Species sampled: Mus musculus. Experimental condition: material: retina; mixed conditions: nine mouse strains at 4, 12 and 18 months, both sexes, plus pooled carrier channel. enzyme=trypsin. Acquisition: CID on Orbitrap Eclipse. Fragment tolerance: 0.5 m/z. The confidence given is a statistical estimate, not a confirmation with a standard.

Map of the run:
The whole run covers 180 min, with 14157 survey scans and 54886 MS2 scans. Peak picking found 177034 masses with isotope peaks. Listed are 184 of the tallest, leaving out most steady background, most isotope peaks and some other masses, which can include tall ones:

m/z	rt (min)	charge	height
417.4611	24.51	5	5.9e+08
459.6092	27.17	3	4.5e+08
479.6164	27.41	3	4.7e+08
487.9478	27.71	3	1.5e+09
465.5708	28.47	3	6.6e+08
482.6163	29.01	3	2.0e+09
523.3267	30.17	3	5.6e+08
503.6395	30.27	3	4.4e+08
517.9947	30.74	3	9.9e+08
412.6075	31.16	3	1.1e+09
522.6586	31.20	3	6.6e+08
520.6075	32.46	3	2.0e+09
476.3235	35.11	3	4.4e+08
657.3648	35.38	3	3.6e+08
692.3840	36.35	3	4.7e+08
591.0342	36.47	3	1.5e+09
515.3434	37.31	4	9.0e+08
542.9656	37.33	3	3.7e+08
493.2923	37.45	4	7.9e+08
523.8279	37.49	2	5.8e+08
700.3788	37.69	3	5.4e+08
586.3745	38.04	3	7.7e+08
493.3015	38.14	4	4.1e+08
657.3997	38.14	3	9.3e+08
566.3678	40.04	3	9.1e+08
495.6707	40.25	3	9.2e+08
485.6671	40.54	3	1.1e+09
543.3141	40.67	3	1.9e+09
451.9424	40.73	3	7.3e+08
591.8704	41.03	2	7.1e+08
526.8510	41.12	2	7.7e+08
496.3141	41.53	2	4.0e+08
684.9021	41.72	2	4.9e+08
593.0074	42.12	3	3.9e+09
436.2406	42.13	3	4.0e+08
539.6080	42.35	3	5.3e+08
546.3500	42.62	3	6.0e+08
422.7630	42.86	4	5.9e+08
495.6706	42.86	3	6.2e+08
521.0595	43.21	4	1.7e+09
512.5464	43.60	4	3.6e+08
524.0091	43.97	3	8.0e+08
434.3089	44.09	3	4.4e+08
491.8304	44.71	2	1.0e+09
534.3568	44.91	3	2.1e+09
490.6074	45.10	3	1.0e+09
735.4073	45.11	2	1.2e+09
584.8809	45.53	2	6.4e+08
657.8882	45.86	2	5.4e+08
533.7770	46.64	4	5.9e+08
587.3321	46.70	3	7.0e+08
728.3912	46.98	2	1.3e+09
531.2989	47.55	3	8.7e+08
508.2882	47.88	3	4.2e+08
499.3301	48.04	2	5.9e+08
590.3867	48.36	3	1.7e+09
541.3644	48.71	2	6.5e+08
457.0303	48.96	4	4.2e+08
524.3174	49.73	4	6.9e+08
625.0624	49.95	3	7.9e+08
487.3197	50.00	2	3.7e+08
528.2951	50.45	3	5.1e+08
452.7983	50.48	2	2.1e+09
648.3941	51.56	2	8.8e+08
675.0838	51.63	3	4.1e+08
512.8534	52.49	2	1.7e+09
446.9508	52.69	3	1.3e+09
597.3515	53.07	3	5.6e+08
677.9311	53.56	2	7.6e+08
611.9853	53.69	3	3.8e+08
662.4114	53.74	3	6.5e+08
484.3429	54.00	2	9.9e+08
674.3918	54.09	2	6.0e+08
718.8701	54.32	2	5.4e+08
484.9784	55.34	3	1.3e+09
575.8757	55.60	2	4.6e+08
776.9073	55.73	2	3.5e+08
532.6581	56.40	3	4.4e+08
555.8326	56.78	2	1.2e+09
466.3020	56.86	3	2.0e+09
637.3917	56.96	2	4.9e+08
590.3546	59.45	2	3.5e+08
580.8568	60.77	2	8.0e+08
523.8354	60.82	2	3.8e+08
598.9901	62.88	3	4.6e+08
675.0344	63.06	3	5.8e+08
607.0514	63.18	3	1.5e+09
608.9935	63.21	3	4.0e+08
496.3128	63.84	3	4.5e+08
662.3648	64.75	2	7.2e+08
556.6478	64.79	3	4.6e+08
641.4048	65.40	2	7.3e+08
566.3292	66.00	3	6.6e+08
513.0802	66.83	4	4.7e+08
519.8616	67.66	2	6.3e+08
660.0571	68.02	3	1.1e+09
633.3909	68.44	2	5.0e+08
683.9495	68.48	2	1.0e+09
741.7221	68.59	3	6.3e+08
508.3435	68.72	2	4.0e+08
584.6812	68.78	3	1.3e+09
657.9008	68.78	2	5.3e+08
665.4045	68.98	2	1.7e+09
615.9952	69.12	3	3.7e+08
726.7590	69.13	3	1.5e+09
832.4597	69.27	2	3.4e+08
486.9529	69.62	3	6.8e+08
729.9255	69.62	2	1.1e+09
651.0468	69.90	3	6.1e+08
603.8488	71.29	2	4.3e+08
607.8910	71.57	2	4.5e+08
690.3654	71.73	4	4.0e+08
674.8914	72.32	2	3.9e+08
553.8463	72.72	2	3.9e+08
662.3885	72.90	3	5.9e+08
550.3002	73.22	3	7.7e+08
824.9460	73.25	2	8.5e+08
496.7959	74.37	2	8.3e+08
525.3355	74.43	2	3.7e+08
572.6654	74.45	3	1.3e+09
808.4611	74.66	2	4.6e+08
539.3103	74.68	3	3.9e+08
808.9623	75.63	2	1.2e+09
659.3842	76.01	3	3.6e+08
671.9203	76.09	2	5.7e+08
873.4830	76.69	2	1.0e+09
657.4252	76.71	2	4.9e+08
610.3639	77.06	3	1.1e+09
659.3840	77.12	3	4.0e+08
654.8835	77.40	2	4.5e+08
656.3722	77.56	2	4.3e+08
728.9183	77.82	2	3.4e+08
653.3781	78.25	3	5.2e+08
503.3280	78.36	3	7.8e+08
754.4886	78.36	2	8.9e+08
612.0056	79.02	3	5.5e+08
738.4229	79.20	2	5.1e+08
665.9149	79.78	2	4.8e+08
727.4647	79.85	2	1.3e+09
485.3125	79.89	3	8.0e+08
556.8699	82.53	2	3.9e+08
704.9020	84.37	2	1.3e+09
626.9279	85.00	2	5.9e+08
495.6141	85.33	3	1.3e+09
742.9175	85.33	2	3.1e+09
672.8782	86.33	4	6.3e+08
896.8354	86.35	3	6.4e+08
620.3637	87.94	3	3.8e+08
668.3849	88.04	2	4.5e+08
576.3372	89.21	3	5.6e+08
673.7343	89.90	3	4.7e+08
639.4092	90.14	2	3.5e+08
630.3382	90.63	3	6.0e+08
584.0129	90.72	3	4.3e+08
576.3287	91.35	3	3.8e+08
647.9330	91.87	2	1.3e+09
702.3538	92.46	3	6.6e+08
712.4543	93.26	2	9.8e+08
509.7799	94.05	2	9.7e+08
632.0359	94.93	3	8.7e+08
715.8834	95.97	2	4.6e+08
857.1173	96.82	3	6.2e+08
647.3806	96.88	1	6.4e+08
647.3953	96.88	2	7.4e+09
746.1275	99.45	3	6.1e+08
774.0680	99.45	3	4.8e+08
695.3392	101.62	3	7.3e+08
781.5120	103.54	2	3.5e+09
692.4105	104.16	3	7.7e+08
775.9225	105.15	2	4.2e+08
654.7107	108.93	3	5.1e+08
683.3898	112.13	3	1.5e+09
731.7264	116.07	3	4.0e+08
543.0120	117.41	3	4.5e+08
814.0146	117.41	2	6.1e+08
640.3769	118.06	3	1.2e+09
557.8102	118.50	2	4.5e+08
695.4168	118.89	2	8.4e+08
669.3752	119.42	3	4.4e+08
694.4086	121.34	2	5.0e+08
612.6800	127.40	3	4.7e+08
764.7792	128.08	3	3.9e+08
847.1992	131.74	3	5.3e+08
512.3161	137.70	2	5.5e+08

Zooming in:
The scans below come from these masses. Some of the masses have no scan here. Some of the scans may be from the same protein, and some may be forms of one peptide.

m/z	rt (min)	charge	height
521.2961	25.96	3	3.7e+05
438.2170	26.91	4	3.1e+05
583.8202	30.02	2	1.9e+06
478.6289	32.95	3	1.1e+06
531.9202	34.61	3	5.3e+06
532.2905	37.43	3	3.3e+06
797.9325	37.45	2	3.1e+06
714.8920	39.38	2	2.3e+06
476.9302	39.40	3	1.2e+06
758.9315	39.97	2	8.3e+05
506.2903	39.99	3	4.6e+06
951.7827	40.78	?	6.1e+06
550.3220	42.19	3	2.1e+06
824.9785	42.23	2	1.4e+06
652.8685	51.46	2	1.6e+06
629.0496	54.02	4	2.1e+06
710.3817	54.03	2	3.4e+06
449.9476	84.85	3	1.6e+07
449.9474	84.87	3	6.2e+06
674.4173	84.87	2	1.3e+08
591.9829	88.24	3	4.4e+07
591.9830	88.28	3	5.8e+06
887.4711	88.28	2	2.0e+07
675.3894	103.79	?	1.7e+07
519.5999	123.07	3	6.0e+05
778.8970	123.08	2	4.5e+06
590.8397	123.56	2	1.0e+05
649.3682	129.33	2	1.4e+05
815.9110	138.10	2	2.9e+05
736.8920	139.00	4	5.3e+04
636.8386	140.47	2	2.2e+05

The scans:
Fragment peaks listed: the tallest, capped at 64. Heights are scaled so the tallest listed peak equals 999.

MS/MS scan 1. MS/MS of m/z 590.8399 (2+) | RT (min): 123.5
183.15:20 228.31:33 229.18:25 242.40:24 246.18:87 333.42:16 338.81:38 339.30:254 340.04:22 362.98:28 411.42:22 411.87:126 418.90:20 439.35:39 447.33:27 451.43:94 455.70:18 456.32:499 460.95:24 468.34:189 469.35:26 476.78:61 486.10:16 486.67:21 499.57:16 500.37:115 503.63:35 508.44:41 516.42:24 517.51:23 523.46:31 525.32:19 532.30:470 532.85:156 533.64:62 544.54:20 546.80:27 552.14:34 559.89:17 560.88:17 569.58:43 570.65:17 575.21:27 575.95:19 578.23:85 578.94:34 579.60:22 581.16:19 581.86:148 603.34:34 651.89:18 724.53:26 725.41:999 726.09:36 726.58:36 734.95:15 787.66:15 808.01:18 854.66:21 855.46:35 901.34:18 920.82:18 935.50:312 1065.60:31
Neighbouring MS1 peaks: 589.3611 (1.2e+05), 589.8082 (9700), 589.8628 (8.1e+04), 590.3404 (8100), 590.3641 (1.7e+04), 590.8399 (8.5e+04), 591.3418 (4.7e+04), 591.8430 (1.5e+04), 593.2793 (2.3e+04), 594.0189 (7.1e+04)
Matched peaks:
246.18 → y2 +QV
456.32 → y4 +PL
603.34 → y5 +F
447.33 → b2 +(+304.21)-AA
578.23 → b3 +M
725.41 → b4 +F
935.50 → b6 +PL
439.35 → y4-NH3
581.86 → p-H2O^2
Rank 1: (+304.21)-AAMFPLQV
Certainty: highly likely, 95%
From: Pyridoxal kinase (Pdxk, Q8K183)

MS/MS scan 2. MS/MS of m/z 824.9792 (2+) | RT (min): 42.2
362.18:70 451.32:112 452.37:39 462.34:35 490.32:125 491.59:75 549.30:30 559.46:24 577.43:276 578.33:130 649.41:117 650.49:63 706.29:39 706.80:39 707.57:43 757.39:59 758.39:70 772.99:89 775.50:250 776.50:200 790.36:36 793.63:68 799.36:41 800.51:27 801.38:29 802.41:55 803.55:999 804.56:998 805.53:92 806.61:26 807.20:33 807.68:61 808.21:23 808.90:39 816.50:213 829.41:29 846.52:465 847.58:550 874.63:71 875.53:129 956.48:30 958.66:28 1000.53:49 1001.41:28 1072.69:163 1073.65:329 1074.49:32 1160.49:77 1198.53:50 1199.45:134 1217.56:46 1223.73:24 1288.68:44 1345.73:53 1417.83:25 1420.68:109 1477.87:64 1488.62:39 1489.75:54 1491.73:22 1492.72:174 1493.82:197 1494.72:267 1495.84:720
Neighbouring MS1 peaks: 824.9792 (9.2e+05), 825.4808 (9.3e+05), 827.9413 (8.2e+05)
Matched peaks:
451.32 → y1 +K(+304.21)
649.41 → y3 +PT
803.55 → y5 +PG
874.63 → y6 +A
1072.69 → y8 +PT
362.18 → b1 +(+304.21)-G
490.32 → b2 +Q
577.43 → b3 +S
775.50 → b5 +PT
846.52 → b6 +A
1000.53 → b8 +PG
958.66 → y7-NH3
559.46 → b3-H2O
757.39 → b5-H2O
758.39 → b5-NH3
829.41 → b6-NH3
462.34 → a2
549.30 → a3
452.37 → y1 isotope
578.33 → b3 isotope
650.49 → y3 isotope
1001.41 → b8 isotope
Rank 1: (+304.21)-GQSPTAPGPTK(+304.21)
Certainty: almost certain, 99%
From: Microtubule-associated protein 6 (Map6, Q7TSJ2)

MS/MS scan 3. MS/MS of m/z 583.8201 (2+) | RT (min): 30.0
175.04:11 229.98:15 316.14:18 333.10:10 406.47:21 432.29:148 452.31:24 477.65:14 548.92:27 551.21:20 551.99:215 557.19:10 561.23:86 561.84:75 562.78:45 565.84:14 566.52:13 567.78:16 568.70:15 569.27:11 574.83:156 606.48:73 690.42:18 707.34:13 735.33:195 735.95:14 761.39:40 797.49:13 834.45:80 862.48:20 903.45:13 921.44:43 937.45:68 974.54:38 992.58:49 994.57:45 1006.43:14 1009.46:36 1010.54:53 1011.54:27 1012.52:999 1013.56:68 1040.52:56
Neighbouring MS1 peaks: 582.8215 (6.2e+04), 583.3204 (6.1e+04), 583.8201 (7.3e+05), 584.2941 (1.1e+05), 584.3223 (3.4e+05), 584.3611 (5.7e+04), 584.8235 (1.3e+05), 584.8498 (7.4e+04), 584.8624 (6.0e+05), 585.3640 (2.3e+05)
Matched peaks:
432.29 → y4
561.23 → y5 +E
761.39 → y7 +AE
606.48 → b3 +(+304.21)-TAE
735.33 → b4 +E
834.45 → b5 +V
921.44 → b6 +S
992.58 → b7 +A
903.45 → b6-H2O
974.54 → b7-H2O
574.83 → p-H2O^2
Rank 1: (+304.21)-TAEEVSAR
Certainty: almost certain, 99%
From: Microtubule-associated protein 2 (Map2, P20357)

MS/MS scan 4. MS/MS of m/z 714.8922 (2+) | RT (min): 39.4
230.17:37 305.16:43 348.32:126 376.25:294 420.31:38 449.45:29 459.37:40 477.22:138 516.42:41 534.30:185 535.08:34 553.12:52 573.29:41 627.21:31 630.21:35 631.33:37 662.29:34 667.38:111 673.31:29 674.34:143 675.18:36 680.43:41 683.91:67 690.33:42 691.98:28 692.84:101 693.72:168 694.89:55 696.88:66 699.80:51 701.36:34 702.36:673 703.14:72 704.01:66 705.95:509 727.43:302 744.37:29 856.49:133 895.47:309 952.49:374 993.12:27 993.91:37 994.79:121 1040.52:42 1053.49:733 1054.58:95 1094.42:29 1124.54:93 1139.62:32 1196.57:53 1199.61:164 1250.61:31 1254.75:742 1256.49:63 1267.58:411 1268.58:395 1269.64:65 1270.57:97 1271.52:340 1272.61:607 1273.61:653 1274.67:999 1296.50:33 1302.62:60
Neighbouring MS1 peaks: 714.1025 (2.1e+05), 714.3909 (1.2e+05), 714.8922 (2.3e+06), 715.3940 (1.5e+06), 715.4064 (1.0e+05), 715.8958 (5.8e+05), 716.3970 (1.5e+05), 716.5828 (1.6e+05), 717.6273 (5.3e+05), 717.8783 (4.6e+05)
Matched peaks:
573.29 → y5
727.43 → y7 +PG
895.47 → y9 +PA
952.49 → y10 +G
1053.49 → y11 +T
376.25 → b1 +(+304.21)-A
477.22 → b2 +T
534.30 → b3 +G
631.33 → b4 +P
702.36 → b5 +A
856.49 → b7 +PG
1040.52 → b9 +PS
1139.62 → b10 +V
1254.75 → b11 +D
516.42 → b3-H2O
348.32 → a1
449.45 → a2
674.34 → a5
705.95 → p-H2O^2
1054.58 → y11 isotope
Rank 1: (+304.21)-ATGPAPGPSVDR
Certainty: almost certain, 99%
From: Microtubule-associated protein 6 (Map6, Q7TSJ2)

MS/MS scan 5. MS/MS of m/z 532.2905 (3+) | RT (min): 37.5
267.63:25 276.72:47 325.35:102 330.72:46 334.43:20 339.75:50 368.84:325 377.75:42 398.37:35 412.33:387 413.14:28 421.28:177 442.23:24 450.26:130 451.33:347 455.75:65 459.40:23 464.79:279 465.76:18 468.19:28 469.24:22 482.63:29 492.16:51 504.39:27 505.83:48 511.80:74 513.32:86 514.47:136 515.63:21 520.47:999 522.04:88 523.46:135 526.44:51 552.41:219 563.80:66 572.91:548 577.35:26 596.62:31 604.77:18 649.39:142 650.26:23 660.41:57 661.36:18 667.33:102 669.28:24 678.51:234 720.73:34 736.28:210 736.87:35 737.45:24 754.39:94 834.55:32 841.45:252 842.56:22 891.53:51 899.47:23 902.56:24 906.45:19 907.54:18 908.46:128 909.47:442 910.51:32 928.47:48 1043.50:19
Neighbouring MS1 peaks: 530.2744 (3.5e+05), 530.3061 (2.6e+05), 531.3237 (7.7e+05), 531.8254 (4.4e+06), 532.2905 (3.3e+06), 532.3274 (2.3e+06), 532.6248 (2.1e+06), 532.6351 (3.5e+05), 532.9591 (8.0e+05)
Matched peaks:
451.33 → y1 +K(+304.21)
552.41 → y2 +T
276.72 → y2^2
667.33 → y3 +D
754.39 → y4 +S
377.75 → y4^2
459.40 → y5^2 +Y
520.47 → b2 +(+304.21)-SQ
577.35 → b3 +G
678.51 → b4 +T
339.75 → b4^2
841.45 → b5 +Y
421.28 → b5^2
928.47 → b6 +S
464.79 → b6^2
1043.50 → b7 +D
572.91 → b8^2 +T
649.39 → y3-H2O
368.84 → y4-H2O^2
899.47 → y5-H2O
450.26 → y5-H2O^2
660.41 → b4-H2O
330.72 → b4-H2O^2
412.33 → b5-H2O^2
455.75 → b6-H2O^2
513.32 → b7-H2O^2
563.80 → b8-H2O^2
650.26 → y3-H2O isotope
842.56 → b5 isotope
Rank 1: (+304.21)-SQGTYSDTK(+304.21)
Certainty: almost certain, 99%
From: Microtubule-associated protein 2 (Map2, P20357)

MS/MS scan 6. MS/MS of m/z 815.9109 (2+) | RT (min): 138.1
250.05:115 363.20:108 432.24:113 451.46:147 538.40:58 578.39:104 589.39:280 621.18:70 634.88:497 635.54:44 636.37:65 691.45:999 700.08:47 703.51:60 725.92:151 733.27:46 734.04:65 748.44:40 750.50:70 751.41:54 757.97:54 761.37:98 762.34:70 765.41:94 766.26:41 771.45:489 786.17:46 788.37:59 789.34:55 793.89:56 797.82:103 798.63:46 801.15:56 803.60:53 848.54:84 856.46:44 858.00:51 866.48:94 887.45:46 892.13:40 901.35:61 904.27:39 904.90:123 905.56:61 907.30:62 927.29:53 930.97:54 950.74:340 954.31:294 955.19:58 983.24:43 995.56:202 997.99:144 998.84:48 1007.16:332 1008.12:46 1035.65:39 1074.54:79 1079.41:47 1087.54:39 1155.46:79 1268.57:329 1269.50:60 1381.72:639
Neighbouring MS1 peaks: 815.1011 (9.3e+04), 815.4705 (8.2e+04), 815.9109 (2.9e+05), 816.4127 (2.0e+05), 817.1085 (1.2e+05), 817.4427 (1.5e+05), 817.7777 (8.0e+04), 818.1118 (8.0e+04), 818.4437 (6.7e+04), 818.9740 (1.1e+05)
Matched peaks:
250.05 → y2 +C(+57.02)A
363.20 → y3 +L
636.37 → y5 +C(+57.02)I
765.41 → y6 +E
703.51 → b4
866.48 → b5 +Y
995.56 → b6 +E
1155.46 → b7 +C(+57.02)
1268.57 → b8 +I
1381.72 → b9 +L
848.54 → b5-H2O
766.26 → y6 isotope
1269.50 → b8 isotope
Rank 1: (+304.21)-LDGLYEC(+57.02)ILC(+57.02)A
Certainty: almost certain, 99%
From: Succinate dehydrogenase [ubiquinone] iron-sulfur subunit, mitochondrial (Sdhb, Q9CQA3)

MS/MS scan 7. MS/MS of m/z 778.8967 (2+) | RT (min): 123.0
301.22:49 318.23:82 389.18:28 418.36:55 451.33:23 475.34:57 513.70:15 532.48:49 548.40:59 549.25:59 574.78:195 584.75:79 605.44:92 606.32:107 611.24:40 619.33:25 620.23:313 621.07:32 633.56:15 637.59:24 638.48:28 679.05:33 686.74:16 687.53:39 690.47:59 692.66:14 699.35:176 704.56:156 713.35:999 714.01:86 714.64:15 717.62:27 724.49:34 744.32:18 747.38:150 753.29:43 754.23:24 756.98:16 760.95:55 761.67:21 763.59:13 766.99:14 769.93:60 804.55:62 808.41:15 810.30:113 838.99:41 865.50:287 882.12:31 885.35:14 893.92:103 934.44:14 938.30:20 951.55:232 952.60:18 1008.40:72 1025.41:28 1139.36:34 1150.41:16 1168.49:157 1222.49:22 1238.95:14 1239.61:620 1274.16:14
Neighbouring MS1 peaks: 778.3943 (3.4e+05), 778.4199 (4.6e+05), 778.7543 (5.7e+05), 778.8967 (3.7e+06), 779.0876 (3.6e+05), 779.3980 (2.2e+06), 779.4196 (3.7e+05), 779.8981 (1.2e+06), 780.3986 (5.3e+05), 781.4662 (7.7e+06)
Matched peaks:
318.23 → y2 +WL
389.18 → y3 +A
606.32 → y5 +GC(+57.02)
753.29 → y6 +F
810.30 → y7 +G
1025.41 → y9 +SQ
1139.36 → y10 +N
418.36 → b1 +(+304.21)-L
532.48 → b2 +N
619.33 → b3 +S
747.38 → b4 +Q
804.55 → b5 +G
951.55 → b6 +F
1168.49 → b8 +GC(+57.02)
1239.61 → b9 +A
1222.49 → b9-NH3
769.93 → p-H2O^2
754.23 → y6 isotope
952.60 → b6 isotope
Rank 1: (+304.21)-LNSQGFGC(+57.02)AWL
Certainty: almost certain, 99%
From: Retinoschisin (Rs1, Q9Z1L4)

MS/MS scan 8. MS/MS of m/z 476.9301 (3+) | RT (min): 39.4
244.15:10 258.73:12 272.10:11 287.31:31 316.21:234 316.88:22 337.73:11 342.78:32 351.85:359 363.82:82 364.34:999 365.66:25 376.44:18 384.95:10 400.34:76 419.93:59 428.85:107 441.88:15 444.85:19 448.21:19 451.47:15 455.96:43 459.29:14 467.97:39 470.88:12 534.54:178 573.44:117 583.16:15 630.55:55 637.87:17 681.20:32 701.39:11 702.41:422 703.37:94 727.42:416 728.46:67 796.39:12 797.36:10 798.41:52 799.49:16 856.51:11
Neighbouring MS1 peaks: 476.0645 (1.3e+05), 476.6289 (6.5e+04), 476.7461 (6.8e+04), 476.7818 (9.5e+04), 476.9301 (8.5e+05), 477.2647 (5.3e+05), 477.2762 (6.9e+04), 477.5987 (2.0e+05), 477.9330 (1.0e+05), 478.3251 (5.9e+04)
Same neutral mass as scan 4, at another charge and at about the same time. Recurring here: scan 4's b3, b5, y5 and y7.
Matched peaks:
573.44 → y5
287.31 → y5^2
630.55 → y6 +G
727.42 → y7 +P
364.34 → y7^2
798.41 → y8 +A
534.54 → b3 +(+304.21)-ATG
702.41 → b5 +PA
351.85 → b5^2
428.85 → b7^2 +PG
467.97 → y10-H2O^2
419.93 → b7-H2O^2
703.37 → b5 isotope
728.46 → y7 isotope
Rank 1: (+304.21)-ATGPAPGPSVDR
Certainty: almost certain, 99%
From: Microtubule-associated protein 6 (Map6, Q7TSJ2)

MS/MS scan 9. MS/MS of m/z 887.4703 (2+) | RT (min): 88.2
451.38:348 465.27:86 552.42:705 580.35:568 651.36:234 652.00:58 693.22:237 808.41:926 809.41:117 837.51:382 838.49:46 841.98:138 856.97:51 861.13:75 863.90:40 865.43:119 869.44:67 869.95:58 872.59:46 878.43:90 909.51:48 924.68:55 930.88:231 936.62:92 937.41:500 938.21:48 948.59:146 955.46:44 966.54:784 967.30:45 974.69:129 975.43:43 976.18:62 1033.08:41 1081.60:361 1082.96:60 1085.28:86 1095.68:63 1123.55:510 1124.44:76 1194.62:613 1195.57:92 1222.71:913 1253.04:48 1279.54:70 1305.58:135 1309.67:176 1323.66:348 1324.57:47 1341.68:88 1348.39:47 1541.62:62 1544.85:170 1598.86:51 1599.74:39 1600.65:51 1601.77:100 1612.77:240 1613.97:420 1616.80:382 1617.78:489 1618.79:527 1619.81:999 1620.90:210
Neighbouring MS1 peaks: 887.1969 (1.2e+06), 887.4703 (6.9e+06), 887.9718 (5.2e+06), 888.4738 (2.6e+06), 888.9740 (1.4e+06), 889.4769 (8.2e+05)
Matched peaks:
451.38 → y1 +K(+304.21)
552.42 → y2 +T
651.36 → y3 +V
837.51 → y4 +W
966.54 → y5 +E
1081.60 → y6 +D
1194.62 → y7 +I
1309.67 → y8 +D
465.27 → b1 +(+304.21)-C(+57.02)
580.35 → b2 +D
693.22 → b3 +I
808.41 → b4 +D
937.41 → b5 +E
1123.55 → b6 +W
1222.71 → b7 +V
1323.66 → b8 +T
948.59 → y5-H2O
1305.58 → b8-H2O
909.51 → a5
878.43 → p-H2O^2
809.41 → b4 isotope
838.49 → y4 isotope
1124.44 → b6 isotope
1195.57 → y7 isotope
1324.57 → b8 isotope
Rank 1: (+304.21)-C(+57.02)DIDEWVTK(+304.21)
Certainty: almost certain, 99%
From: Retinoschisin (Rs1, Q9Z1L4)

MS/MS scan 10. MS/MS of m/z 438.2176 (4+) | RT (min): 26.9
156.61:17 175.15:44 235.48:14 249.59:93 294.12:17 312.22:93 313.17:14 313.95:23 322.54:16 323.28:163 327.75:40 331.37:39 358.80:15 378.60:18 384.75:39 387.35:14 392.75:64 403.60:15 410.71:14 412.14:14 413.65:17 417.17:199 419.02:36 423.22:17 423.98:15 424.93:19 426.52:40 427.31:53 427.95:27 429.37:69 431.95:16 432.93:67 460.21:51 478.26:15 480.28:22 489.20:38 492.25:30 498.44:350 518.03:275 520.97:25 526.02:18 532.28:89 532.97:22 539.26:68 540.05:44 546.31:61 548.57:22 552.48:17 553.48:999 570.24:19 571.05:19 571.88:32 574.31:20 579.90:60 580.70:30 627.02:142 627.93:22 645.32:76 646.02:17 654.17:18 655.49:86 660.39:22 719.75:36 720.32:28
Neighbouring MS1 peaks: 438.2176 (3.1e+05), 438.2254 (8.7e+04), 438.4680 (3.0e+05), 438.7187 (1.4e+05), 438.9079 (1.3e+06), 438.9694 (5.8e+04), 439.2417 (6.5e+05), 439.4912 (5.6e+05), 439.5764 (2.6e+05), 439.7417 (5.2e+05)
Matched peaks:
175.15 → y1 +R
312.22 → y2 +H
498.44 → y4 +GE
249.59 → y4^2
323.28 → y5^2 +F
518.03 → b6^2
553.48 → b7^2 +A
627.02 → b8^2 +F
655.49 → b9^2 +G
Rank 1: (+304.21)-REEEEGAFGEHR
Certainty: almost certain, 99%
From: Microtubule-associated protein 2 (Map2, P20357)

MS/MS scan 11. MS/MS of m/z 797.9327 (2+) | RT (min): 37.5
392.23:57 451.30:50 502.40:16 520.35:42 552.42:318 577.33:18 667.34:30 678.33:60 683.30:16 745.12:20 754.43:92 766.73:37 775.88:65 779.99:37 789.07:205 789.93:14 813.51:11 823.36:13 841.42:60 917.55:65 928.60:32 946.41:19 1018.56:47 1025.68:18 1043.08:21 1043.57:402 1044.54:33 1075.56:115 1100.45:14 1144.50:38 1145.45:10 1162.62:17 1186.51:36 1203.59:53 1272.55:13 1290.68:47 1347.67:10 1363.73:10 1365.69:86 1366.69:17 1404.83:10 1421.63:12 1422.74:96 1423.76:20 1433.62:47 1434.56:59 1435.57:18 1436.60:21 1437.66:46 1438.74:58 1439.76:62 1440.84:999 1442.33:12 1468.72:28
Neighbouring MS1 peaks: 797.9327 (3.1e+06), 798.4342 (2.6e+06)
The same neutral mass as scan 5, in a different charge state and at about the same time. Recurring here: scan 5's b4, b5, b6, b7, y1, y2, y3 and y4.
Matched peaks:
451.30 → y1 +K(+304.21)
552.42 → y2 +T
667.34 → y3 +D
754.43 → y4 +S
917.55 → y5 +Y
1018.56 → y6 +T
1075.56 → y7 +G
1203.59 → y8 +Q
392.23 → b1 +(+304.21)-S
520.35 → b2 +Q
577.33 → b3 +G
678.33 → b4 +T
841.42 → b5 +Y
928.60 → b6 +S
1043.57 → b7 +D
1144.50 → b8 +T
1186.51 → y8-NH3
789.07 → p-H2O^2
1044.54 → b7 isotope
1145.45 → b8 isotope
Rank 1: (+304.21)-SQGTYSDTK(+304.21)
Certainty: almost certain, 99%
From: Microtubule-associated protein 2 (Map2, P20357)

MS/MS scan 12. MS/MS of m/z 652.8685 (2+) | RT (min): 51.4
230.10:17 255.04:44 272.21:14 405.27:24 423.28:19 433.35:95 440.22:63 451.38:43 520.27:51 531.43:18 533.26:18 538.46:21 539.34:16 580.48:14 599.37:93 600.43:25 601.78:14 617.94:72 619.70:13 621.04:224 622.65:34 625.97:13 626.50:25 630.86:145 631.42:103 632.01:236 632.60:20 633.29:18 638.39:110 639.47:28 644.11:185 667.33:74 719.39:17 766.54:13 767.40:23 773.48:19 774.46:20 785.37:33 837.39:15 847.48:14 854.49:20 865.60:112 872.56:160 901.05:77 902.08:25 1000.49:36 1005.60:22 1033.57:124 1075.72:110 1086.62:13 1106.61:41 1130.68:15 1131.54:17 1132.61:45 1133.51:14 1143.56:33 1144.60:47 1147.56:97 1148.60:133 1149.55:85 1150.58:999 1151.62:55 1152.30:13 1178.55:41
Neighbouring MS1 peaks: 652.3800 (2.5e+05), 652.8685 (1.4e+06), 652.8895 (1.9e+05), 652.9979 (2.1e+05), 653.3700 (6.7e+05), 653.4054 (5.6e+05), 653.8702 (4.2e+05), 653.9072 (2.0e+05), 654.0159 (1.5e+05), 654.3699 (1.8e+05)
Matched peaks:
440.22 → y4
638.39 → y6 +PT
785.37 → y7 +F
872.56 → y8 +S
433.35 → b1 +(+304.21)-Q
520.27 → b2 +S
667.33 → b3 +F
865.60 → b5 +PT
1033.57 → b7 +PA
255.04 → y2-NH3
767.40 → y7-H2O
405.27 → a1
1005.60 → a7
644.11 → p-H2O^2
Rank 1: (+304.21)-QSFPTPAPR
Certainty: almost certain, 99%
From: Microtubule-associated protein 6 (Map6, Q7TSJ2)

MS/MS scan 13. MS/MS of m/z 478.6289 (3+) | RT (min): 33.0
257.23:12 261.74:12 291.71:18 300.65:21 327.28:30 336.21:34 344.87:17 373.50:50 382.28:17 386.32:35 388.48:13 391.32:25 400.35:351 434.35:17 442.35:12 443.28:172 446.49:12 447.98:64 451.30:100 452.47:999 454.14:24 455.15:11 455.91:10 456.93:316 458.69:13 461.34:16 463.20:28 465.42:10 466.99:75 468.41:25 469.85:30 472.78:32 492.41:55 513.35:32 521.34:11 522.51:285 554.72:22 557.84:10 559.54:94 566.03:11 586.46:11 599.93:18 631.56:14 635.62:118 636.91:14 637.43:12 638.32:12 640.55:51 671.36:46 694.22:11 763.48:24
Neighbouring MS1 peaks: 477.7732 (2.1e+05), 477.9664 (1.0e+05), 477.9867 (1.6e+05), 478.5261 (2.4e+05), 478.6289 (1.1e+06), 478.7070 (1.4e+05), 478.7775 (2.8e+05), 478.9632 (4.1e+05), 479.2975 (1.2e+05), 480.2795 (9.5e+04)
Matched peaks:
451.30 → y1 +K(+304.21)
522.51 → y2 +A
635.62 → y3 +I
763.48 → y4 +Q
513.35 → b2 +(+304.21)-AH
300.65 → b3^2 +S
671.36 → b4 +A
336.21 → b4^2
400.35 → b5^2 +Q
456.93 → b6^2 +I
492.41 → b7^2 +A
452.47 → y6-H2O^2
327.28 → b4-H2O^2
391.32 → b5-H2O^2
Rank 1: (+304.21)-AHSAQIAK(+304.21)
Certainty: almost certain, 98%
From: Kinesin heavy chain isoform 5C (Kif5c, P28738)

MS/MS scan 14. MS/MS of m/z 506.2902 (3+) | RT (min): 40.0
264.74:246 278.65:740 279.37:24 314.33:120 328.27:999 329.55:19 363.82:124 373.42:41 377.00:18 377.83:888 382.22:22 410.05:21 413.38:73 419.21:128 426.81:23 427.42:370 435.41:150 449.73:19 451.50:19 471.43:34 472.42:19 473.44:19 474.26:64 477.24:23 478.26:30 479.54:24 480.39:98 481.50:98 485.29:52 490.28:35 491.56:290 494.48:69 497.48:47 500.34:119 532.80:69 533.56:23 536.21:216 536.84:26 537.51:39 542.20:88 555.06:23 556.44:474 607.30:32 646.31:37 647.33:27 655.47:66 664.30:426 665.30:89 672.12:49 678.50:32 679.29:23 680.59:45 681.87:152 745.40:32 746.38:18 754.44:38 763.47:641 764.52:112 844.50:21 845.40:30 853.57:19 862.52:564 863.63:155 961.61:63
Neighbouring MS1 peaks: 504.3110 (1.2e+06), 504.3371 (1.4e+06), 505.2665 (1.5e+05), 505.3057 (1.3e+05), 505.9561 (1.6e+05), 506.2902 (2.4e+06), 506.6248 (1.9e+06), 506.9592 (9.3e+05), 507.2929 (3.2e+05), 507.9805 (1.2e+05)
Matched peaks:
435.41 → y3 +PYR
536.21 → y4 +T
664.30 → y5 +Q
763.47 → y6 +V
382.22 → y6^2
862.52 → y7 +V
961.61 → y8 +V
481.50 → y8^2
419.21 → b2 +(+304.21)-GG
556.44 → b3 +H
278.65 → b3^2
655.47 → b4 +V
328.27 → b4^2
754.44 → b5 +V
377.83 → b5^2
853.57 → b6 +V
427.42 → b6^2
491.56 → b7^2 +Q
542.20 → b8^2 +T
672.12 → b10^2 +PY
500.34 → p-H2O^3
665.30 → y5 isotope
764.52 → y6 isotope
863.63 → y7 isotope
Rank 1: (+304.21)-GGHVVVQTPYR
Certainty: almost certain, 99%
From: a variant or close relative of Vesicular glutamate transporter 1 (Slc17a7, Q3TXX4)

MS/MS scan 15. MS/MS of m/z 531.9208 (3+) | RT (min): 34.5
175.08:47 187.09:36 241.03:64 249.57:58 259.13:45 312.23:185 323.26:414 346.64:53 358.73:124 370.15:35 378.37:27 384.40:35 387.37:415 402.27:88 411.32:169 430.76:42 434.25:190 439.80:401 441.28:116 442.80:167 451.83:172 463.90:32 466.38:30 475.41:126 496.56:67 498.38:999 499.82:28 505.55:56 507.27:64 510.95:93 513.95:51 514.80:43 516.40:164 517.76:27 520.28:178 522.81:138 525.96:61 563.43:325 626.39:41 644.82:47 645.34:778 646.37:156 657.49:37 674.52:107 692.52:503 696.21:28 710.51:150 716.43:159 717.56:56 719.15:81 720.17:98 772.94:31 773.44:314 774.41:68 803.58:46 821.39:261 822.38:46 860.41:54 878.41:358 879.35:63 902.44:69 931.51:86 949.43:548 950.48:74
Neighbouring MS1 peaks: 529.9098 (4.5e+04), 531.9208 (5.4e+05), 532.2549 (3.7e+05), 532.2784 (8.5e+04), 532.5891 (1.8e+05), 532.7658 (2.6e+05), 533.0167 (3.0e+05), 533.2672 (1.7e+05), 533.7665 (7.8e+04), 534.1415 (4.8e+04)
Compared with scan 10, the neutral mass is about 156.10 Da lighter. Recurring here: that scan's y1, y2, y4 and y5^2. Moved by the same mass, divided by the ion's charge: scan 10's b6^2 to 439.80 (b5^2 here), b7^2 to 475.41 (b6^2 here).
Matched peaks:
175.08 → y1 +R
312.23 → y2 +H
441.28 → y3 +E
498.38 → y4 +G
645.34 → y5 +F
323.26 → y5^2
716.43 → y6 +A
358.73 → y6^2
773.44 → y7 +G
387.37 → y7^2
902.44 → y8 +E
451.83 → y8^2
516.40 → y9^2 +E
434.25 → b1 +(+304.21)-E
563.43 → b2 +E
692.52 → b3 +E
821.39 → b4 +E
411.32 → b4^2
878.41 → b5 +G
439.80 → b5^2
949.43 → b6 +A
475.41 → b6^2
710.51 → b10^2
442.80 → y8-H2O^2
674.52 → b3-H2O
860.41 → b5-H2O
931.51 → b6-H2O
646.37 → y5 isotope
717.56 → y6 isotope
774.41 → y7 isotope
822.38 → b4 isotope
879.35 → b5 isotope
950.48 → b6 isotope
Rank 1: (+304.21)-EEEEGAFGEHR
Certainty: almost certain, 99%
From: Microtubule-associated protein 2 (Map2, P20357)

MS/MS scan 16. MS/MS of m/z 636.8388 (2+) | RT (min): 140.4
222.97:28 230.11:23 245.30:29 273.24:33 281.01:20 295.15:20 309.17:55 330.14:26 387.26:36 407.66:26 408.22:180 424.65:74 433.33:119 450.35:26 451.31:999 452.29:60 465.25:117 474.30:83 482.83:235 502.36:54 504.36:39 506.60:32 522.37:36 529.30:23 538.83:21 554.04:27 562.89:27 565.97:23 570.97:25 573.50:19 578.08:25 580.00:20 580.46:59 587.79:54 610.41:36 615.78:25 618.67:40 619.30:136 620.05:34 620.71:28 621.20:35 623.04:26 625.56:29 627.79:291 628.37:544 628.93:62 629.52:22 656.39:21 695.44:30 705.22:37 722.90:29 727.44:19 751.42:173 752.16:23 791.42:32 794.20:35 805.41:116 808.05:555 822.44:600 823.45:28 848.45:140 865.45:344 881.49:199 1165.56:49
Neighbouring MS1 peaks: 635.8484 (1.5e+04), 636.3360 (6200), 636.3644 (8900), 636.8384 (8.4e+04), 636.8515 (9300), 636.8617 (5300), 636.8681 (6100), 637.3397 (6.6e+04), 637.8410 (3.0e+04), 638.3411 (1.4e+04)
Matched peaks: no ion series assigned
Rank 1: unidentified

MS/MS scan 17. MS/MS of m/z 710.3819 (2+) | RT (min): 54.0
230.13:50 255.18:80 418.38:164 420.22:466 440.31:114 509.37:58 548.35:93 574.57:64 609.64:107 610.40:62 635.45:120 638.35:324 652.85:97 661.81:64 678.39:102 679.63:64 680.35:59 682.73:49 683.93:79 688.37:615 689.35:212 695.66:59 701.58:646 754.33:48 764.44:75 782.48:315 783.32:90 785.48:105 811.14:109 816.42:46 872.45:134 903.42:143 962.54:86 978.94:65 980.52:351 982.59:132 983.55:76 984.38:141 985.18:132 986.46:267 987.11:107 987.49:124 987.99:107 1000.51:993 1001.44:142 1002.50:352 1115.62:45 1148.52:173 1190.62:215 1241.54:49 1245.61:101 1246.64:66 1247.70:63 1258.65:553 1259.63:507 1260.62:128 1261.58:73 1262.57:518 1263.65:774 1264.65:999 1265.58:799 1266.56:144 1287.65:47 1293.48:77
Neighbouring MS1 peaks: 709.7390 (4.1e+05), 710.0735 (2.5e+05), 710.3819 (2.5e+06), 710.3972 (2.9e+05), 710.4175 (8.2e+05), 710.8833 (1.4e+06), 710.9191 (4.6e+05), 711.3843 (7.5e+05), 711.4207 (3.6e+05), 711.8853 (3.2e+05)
Compared with scan 12, this peptide measures about 115.03 Da heavier. The peaks in common include that scan's y4, y6, y7 and y8. Shifted by that mass: scan 12's b1 to 548.35 (b2 here), b2 to 635.45 (b3 here), b3 to 782.48 (b4 here), b5 to 980.52 (b6 here), b7 to 1148.52 (b8 here).
Matched peaks:
440.31 → y4
638.35 → y6 +PT
785.48 → y7 +F
872.45 → y8 +S
1000.51 → y9 +Q
420.22 → b1 +(+304.21)-D
548.35 → b2 +Q
635.45 → b3 +S
782.48 → b4 +F
980.52 → b6 +PT
1148.52 → b8 +PA
1245.61 → b9 +P
255.18 → y2-NH3
982.59 → y9-H2O
764.44 → b4-H2O
962.54 → b6-H2O
754.33 → a4
701.58 → p-H2O^2
783.32 → b4 isotope
1001.44 → y9 isotope
1246.64 → b9 isotope
Rank 1: (+304.21)-DQSFPTPAPR
Certainty: almost certain, 99%
From: Microtubule-associated protein 6 (Map6, Q7TSJ2)

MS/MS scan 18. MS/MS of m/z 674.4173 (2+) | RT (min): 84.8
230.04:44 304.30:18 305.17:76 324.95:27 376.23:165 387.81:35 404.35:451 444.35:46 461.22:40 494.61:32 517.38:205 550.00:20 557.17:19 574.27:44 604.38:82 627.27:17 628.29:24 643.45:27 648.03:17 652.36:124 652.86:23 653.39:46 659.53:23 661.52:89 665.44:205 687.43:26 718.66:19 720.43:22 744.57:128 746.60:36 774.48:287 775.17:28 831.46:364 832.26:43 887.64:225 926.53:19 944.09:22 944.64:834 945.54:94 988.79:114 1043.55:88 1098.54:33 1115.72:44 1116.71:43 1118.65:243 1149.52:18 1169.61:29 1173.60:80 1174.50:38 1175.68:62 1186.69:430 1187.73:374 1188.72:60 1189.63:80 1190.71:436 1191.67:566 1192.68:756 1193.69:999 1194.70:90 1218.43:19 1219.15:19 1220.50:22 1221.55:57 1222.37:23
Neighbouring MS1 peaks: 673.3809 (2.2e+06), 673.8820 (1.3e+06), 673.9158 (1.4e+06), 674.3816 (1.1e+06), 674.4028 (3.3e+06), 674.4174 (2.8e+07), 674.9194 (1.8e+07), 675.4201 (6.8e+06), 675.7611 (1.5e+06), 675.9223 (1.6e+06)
Matched peaks:
461.22 → y4
574.27 → y5 +L
687.43 → y6 +I
744.57 → y7 +G
831.46 → y8 +S
944.64 → y9 +I
404.35 → b1 +(+304.21)-V
517.38 → b2 +I
604.38 → b3 +S
661.52 → b4 +G
774.48 → b5 +I
887.64 → b6 +L
988.79 → b7 +T
1173.60 → b9 +QG
444.35 → y4-NH3
643.45 → b4-H2O
376.23 → a1
746.60 → a5
665.44 → p-H2O^2
832.26 → y8 isotope
945.54 → y9 isotope
1174.50 → b9 isotope
Rank 1: (+304.21)-VISGILTQGR
Certainty: almost certain, 99%
From: Retinoschisin (Rs1, Q9Z1L4)

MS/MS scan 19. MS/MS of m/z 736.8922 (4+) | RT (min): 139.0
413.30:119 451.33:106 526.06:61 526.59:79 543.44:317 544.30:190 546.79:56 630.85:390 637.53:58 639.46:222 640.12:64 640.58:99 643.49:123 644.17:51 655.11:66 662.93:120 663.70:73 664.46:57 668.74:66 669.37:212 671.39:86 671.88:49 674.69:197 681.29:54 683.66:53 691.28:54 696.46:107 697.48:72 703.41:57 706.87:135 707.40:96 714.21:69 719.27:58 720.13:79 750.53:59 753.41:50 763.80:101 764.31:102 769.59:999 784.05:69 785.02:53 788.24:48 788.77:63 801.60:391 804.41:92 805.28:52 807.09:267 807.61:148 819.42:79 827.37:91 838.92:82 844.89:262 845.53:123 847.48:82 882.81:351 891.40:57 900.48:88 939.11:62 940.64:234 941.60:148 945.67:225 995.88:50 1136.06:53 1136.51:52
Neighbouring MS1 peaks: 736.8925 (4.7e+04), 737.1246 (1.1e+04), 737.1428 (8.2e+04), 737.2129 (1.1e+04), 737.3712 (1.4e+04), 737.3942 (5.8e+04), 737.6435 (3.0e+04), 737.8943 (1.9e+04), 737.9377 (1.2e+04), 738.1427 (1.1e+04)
Matched peaks:
543.44 → y5
847.48 → y12^2
945.67 → y14^2 +PV
630.85 → y14^3
669.37 → y15^3 +D
706.87 → y16^3 +L
769.59 → y18^3 +GM
844.89 → y20^3 +LL
882.81 → y21^3 +I
413.30 → b4
639.46 → b6 +LL
696.46 → b7 +G
940.64 → b9 +ML
1136.06 → b18^2
941.60 → b9 isotope
Rank 1: DLAILLGMLDPVEK(+304.21)DDNNMPVTAR
Certainty: almost certain, 99%
From: Peroxiredoxin-6 (Prdx6, O08709)

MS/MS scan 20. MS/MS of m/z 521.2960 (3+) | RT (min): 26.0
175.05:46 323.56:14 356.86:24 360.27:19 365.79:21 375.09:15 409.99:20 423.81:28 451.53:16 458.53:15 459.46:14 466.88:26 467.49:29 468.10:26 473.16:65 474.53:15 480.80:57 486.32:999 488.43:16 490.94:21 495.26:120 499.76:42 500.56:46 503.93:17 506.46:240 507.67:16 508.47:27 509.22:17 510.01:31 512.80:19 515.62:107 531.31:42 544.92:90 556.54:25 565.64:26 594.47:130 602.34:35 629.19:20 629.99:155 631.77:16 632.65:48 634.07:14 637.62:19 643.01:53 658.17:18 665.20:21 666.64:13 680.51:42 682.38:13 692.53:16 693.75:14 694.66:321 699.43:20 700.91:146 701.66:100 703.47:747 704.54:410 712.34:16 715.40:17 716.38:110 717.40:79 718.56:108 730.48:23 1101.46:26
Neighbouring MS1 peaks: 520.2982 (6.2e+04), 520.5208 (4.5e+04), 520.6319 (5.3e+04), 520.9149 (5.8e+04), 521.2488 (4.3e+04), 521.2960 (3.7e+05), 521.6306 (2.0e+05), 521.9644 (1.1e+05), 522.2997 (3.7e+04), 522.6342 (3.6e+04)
Matched peaks:
175.05 → y1 +R
531.31 → y5
602.34 → y6 +A
716.38 → y7 +N
1101.46 → y11
423.81 → b5^2
480.80 → b6^2 +N
544.92 → b8^2 +AG
594.47 → b9^2 +V
629.99 → b10^2 +A
694.66 → b11^2 +E
730.48 → b4-NH3
515.62 → p-H2O^3
Rank 1: (+304.21)-RGQTVNAGVAER
Certainty: almost certain, 99%
From: Menin (Men1, O88559)

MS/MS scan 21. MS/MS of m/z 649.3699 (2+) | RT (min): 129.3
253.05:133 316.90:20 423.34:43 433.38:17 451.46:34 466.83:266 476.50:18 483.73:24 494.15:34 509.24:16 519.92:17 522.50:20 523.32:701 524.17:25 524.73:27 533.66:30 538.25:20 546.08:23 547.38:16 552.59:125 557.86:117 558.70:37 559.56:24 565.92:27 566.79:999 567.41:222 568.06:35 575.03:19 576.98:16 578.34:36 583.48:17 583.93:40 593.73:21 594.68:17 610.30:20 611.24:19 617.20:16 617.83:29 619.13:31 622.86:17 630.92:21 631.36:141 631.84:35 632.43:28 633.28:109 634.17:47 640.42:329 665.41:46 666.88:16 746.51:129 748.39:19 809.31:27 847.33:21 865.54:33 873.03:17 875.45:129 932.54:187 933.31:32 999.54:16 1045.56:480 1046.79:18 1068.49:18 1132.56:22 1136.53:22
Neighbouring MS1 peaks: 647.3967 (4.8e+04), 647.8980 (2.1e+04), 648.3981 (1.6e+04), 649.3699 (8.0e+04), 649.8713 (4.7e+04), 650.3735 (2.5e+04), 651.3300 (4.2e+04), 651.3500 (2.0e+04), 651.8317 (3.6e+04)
Matched peaks:
253.05 → y2 +SF
423.34 → y4 +GL
665.41 → y6 +LE
865.54 → y8 +SI
633.28 → b3 +(+304.21)-QSI
746.51 → b4 +L
875.45 → b5 +E
932.54 → b6 +G
1045.56 → b7 +L
1132.56 → b8 +S
640.42 → p-H2O^2
634.17 → b3 isotope
Rank 1: (+304.21)-QSILEGLSF
Certainty: almost certain, 99%
From: Constitutive coactivator of PPAR-gamma-like protein 1 (FAM120A, Q6A0A9)

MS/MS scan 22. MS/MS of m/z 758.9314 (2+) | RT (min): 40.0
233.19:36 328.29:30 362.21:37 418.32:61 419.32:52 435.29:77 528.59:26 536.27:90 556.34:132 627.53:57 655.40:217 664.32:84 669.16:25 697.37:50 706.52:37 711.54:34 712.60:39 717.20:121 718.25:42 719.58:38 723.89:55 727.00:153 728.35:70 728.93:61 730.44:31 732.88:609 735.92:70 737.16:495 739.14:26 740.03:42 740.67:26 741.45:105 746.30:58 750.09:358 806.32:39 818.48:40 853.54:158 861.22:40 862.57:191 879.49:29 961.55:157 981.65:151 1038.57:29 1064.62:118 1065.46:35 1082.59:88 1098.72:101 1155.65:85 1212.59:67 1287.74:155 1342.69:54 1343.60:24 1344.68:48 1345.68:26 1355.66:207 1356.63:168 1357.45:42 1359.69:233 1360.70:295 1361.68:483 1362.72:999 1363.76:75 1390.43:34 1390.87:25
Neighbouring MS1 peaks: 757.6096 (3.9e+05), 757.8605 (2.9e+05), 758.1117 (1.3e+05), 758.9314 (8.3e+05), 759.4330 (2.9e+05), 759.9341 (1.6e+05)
Same neutral mass as scan 14, in a different charge state and at about the same time. The peaks in common include scan 14's b3, b4, b6, y3, y4, y5, y7 and y8.
Matched peaks:
435.29 → y3 +PYR
536.27 → y4 +T
664.32 → y5 +Q
862.57 → y7 +VV
961.55 → y8 +V
1098.72 → y9 +H
1155.65 → y10 +G
362.21 → b1 +(+304.21)-G
419.32 → b2 +G
556.34 → b3 +H
655.40 → b4 +V
853.54 → b6 +VV
981.65 → b7 +Q
1082.59 → b8 +T
1342.69 → b10 +PY
1064.62 → b8-H2O
627.53 → a4
750.09 → p-H2O^2
1065.46 → b8-H2O isotope
1343.60 → b10 isotope
Rank 1: (+304.21)-GGHVVVQTPYR
Certainty: almost certain, 99%
From: a variant or close relative of Vesicular glutamate transporter 1 (Slc17a7, Q3TXX4)

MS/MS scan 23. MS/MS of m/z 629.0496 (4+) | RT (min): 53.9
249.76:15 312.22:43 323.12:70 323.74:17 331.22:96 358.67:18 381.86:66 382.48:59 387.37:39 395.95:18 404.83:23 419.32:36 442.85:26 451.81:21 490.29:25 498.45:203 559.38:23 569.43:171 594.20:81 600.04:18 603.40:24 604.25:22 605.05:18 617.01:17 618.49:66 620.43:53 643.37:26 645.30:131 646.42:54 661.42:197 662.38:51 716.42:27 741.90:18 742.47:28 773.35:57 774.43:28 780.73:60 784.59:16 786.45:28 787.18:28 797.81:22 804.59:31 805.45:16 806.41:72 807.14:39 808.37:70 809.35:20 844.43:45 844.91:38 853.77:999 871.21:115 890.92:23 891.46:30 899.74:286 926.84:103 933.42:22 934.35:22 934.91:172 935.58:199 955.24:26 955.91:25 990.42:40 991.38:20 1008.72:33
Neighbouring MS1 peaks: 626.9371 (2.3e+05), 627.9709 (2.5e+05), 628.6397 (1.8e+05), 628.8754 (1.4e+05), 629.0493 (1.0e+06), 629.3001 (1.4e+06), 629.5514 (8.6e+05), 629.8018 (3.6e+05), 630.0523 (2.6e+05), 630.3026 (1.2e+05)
Against scan 10, this peptide measures about 763.33 Da heavier. Shared peaks include scan 10's y2 and y4. Moved by the same mass, divided by the ion's charge: that scan's b6^2 to 899.74 (b13^2 here), b7^2 to 934.91 (b14^2 here).
Matched peaks:
312.22 → y2 +HR
498.45 → y4 +GE
645.30 → y5 +F
716.42 → y6 +A
773.35 → y7 +G
853.77 → y14^2
569.43 → y14^3
926.84 → y15^2 +F
419.32 → b1 +(+304.21)-N
490.29 → b2 +A
661.42 → b4 +NG
331.22 → b4^2
808.37 → b5 +F
806.41 → b11^2
871.21 → b12^2 +E
899.74 → b13^2 +G
934.91 → b14^2 +A
643.37 → b4-H2O
646.42 → y5 isotope
662.38 → b4 isotope
774.43 → y7 isotope
809.35 → b5 isotope
Rank 1: (+304.21)-NANGFPYREEEEGAFGEHR
Certainty: almost certain, 99%
From: Microtubule-associated protein 2 (Map2, P20357)

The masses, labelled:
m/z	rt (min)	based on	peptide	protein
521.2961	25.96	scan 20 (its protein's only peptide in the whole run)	(+304.21)-RGQTVNAGVAER	Men1 (rests on one peptide)
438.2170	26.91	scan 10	(+304.21)-REEEEGAFGEHR	Map2
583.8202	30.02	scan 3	(+304.21)-TAEEVSAR	Map2
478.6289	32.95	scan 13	(+304.21)-AHSAQIAK(+304.21)	Kif5c
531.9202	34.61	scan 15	(+304.21)-EEEEGAFGEHR	Map2
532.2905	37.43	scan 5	(+304.21)-SQGTYSDTK(+304.21)	Map2
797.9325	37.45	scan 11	(+304.21)-SQGTYSDTK(+304.21)	Map2
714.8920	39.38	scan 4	(+304.21)-ATGPAPGPSVDR	Map6
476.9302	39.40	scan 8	(+304.21)-ATGPAPGPSVDR	Map6
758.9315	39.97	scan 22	(+304.21)-GGHVVVQTPYR	a variant or close relative of Slc17a7
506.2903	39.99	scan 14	(+304.21)-GGHVVVQTPYR	a variant or close relative of Slc17a7
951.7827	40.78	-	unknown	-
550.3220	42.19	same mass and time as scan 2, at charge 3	(+304.21)-GQSPTAPGPTK(+304.21)	Map6
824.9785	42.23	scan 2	(+304.21)-GQSPTAPGPTK(+304.21)	Map6
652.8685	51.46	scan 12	(+304.21)-QSFPTPAPR	Map6
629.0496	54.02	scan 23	(+304.21)-NANGFPYREEEEGAFGEHR	Map2
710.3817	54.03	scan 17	(+304.21)-DQSFPTPAPR	Map6
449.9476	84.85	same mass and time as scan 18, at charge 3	(+304.21)-VISGILTQGR	Rs1
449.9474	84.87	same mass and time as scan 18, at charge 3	(+304.21)-VISGILTQGR	Rs1
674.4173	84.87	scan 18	(+304.21)-VISGILTQGR	Rs1
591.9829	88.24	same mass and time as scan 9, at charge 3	(+304.21)-C(+57.02)DIDEWVTK(+304.21)	Rs1
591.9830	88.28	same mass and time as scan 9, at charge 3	(+304.21)-C(+57.02)DIDEWVTK(+304.21)	Rs1
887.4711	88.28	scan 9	(+304.21)-C(+57.02)DIDEWVTK(+304.21)	Rs1
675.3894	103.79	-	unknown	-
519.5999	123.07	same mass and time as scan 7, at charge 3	(+304.21)-LNSQGFGC(+57.02)AWL	Rs1
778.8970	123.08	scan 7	(+304.21)-LNSQGFGC(+57.02)AWL	Rs1
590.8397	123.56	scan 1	(+304.21)-AAMFPLQV	Pdxk
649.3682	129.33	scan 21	(+304.21)-QSILEGLSF	FAM120A
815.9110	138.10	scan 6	(+304.21)-LDGLYEC(+57.02)ILC(+57.02)A	Sdhb
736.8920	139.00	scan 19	DLAILLGMLDPVEK(+304.21)DDNNMPVTAR	Prdx6
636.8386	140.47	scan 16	unknown	-

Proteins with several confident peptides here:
- Scans 2, 4, 8, 12 and 17: 4 peptides of Microtubule-associated protein 6 (Map6, Q7TSJ2). These scans cover residues 78-89, 630-640 and 707-716 of its 906 residues.
- Scans 3, 5, 10, 11, 15 and 23: 5 peptides of Microtubule-associated protein 2 (Map2, P20357). These scans cover residues 44-71 and 86-93 of its 1828 residues.
- Scans 7, 9 and 18: 3 peptides of Retinoschisin (Rs1, Q9Z1L4). These scans cover residues 103-113 and 132-150 of its 224 residues.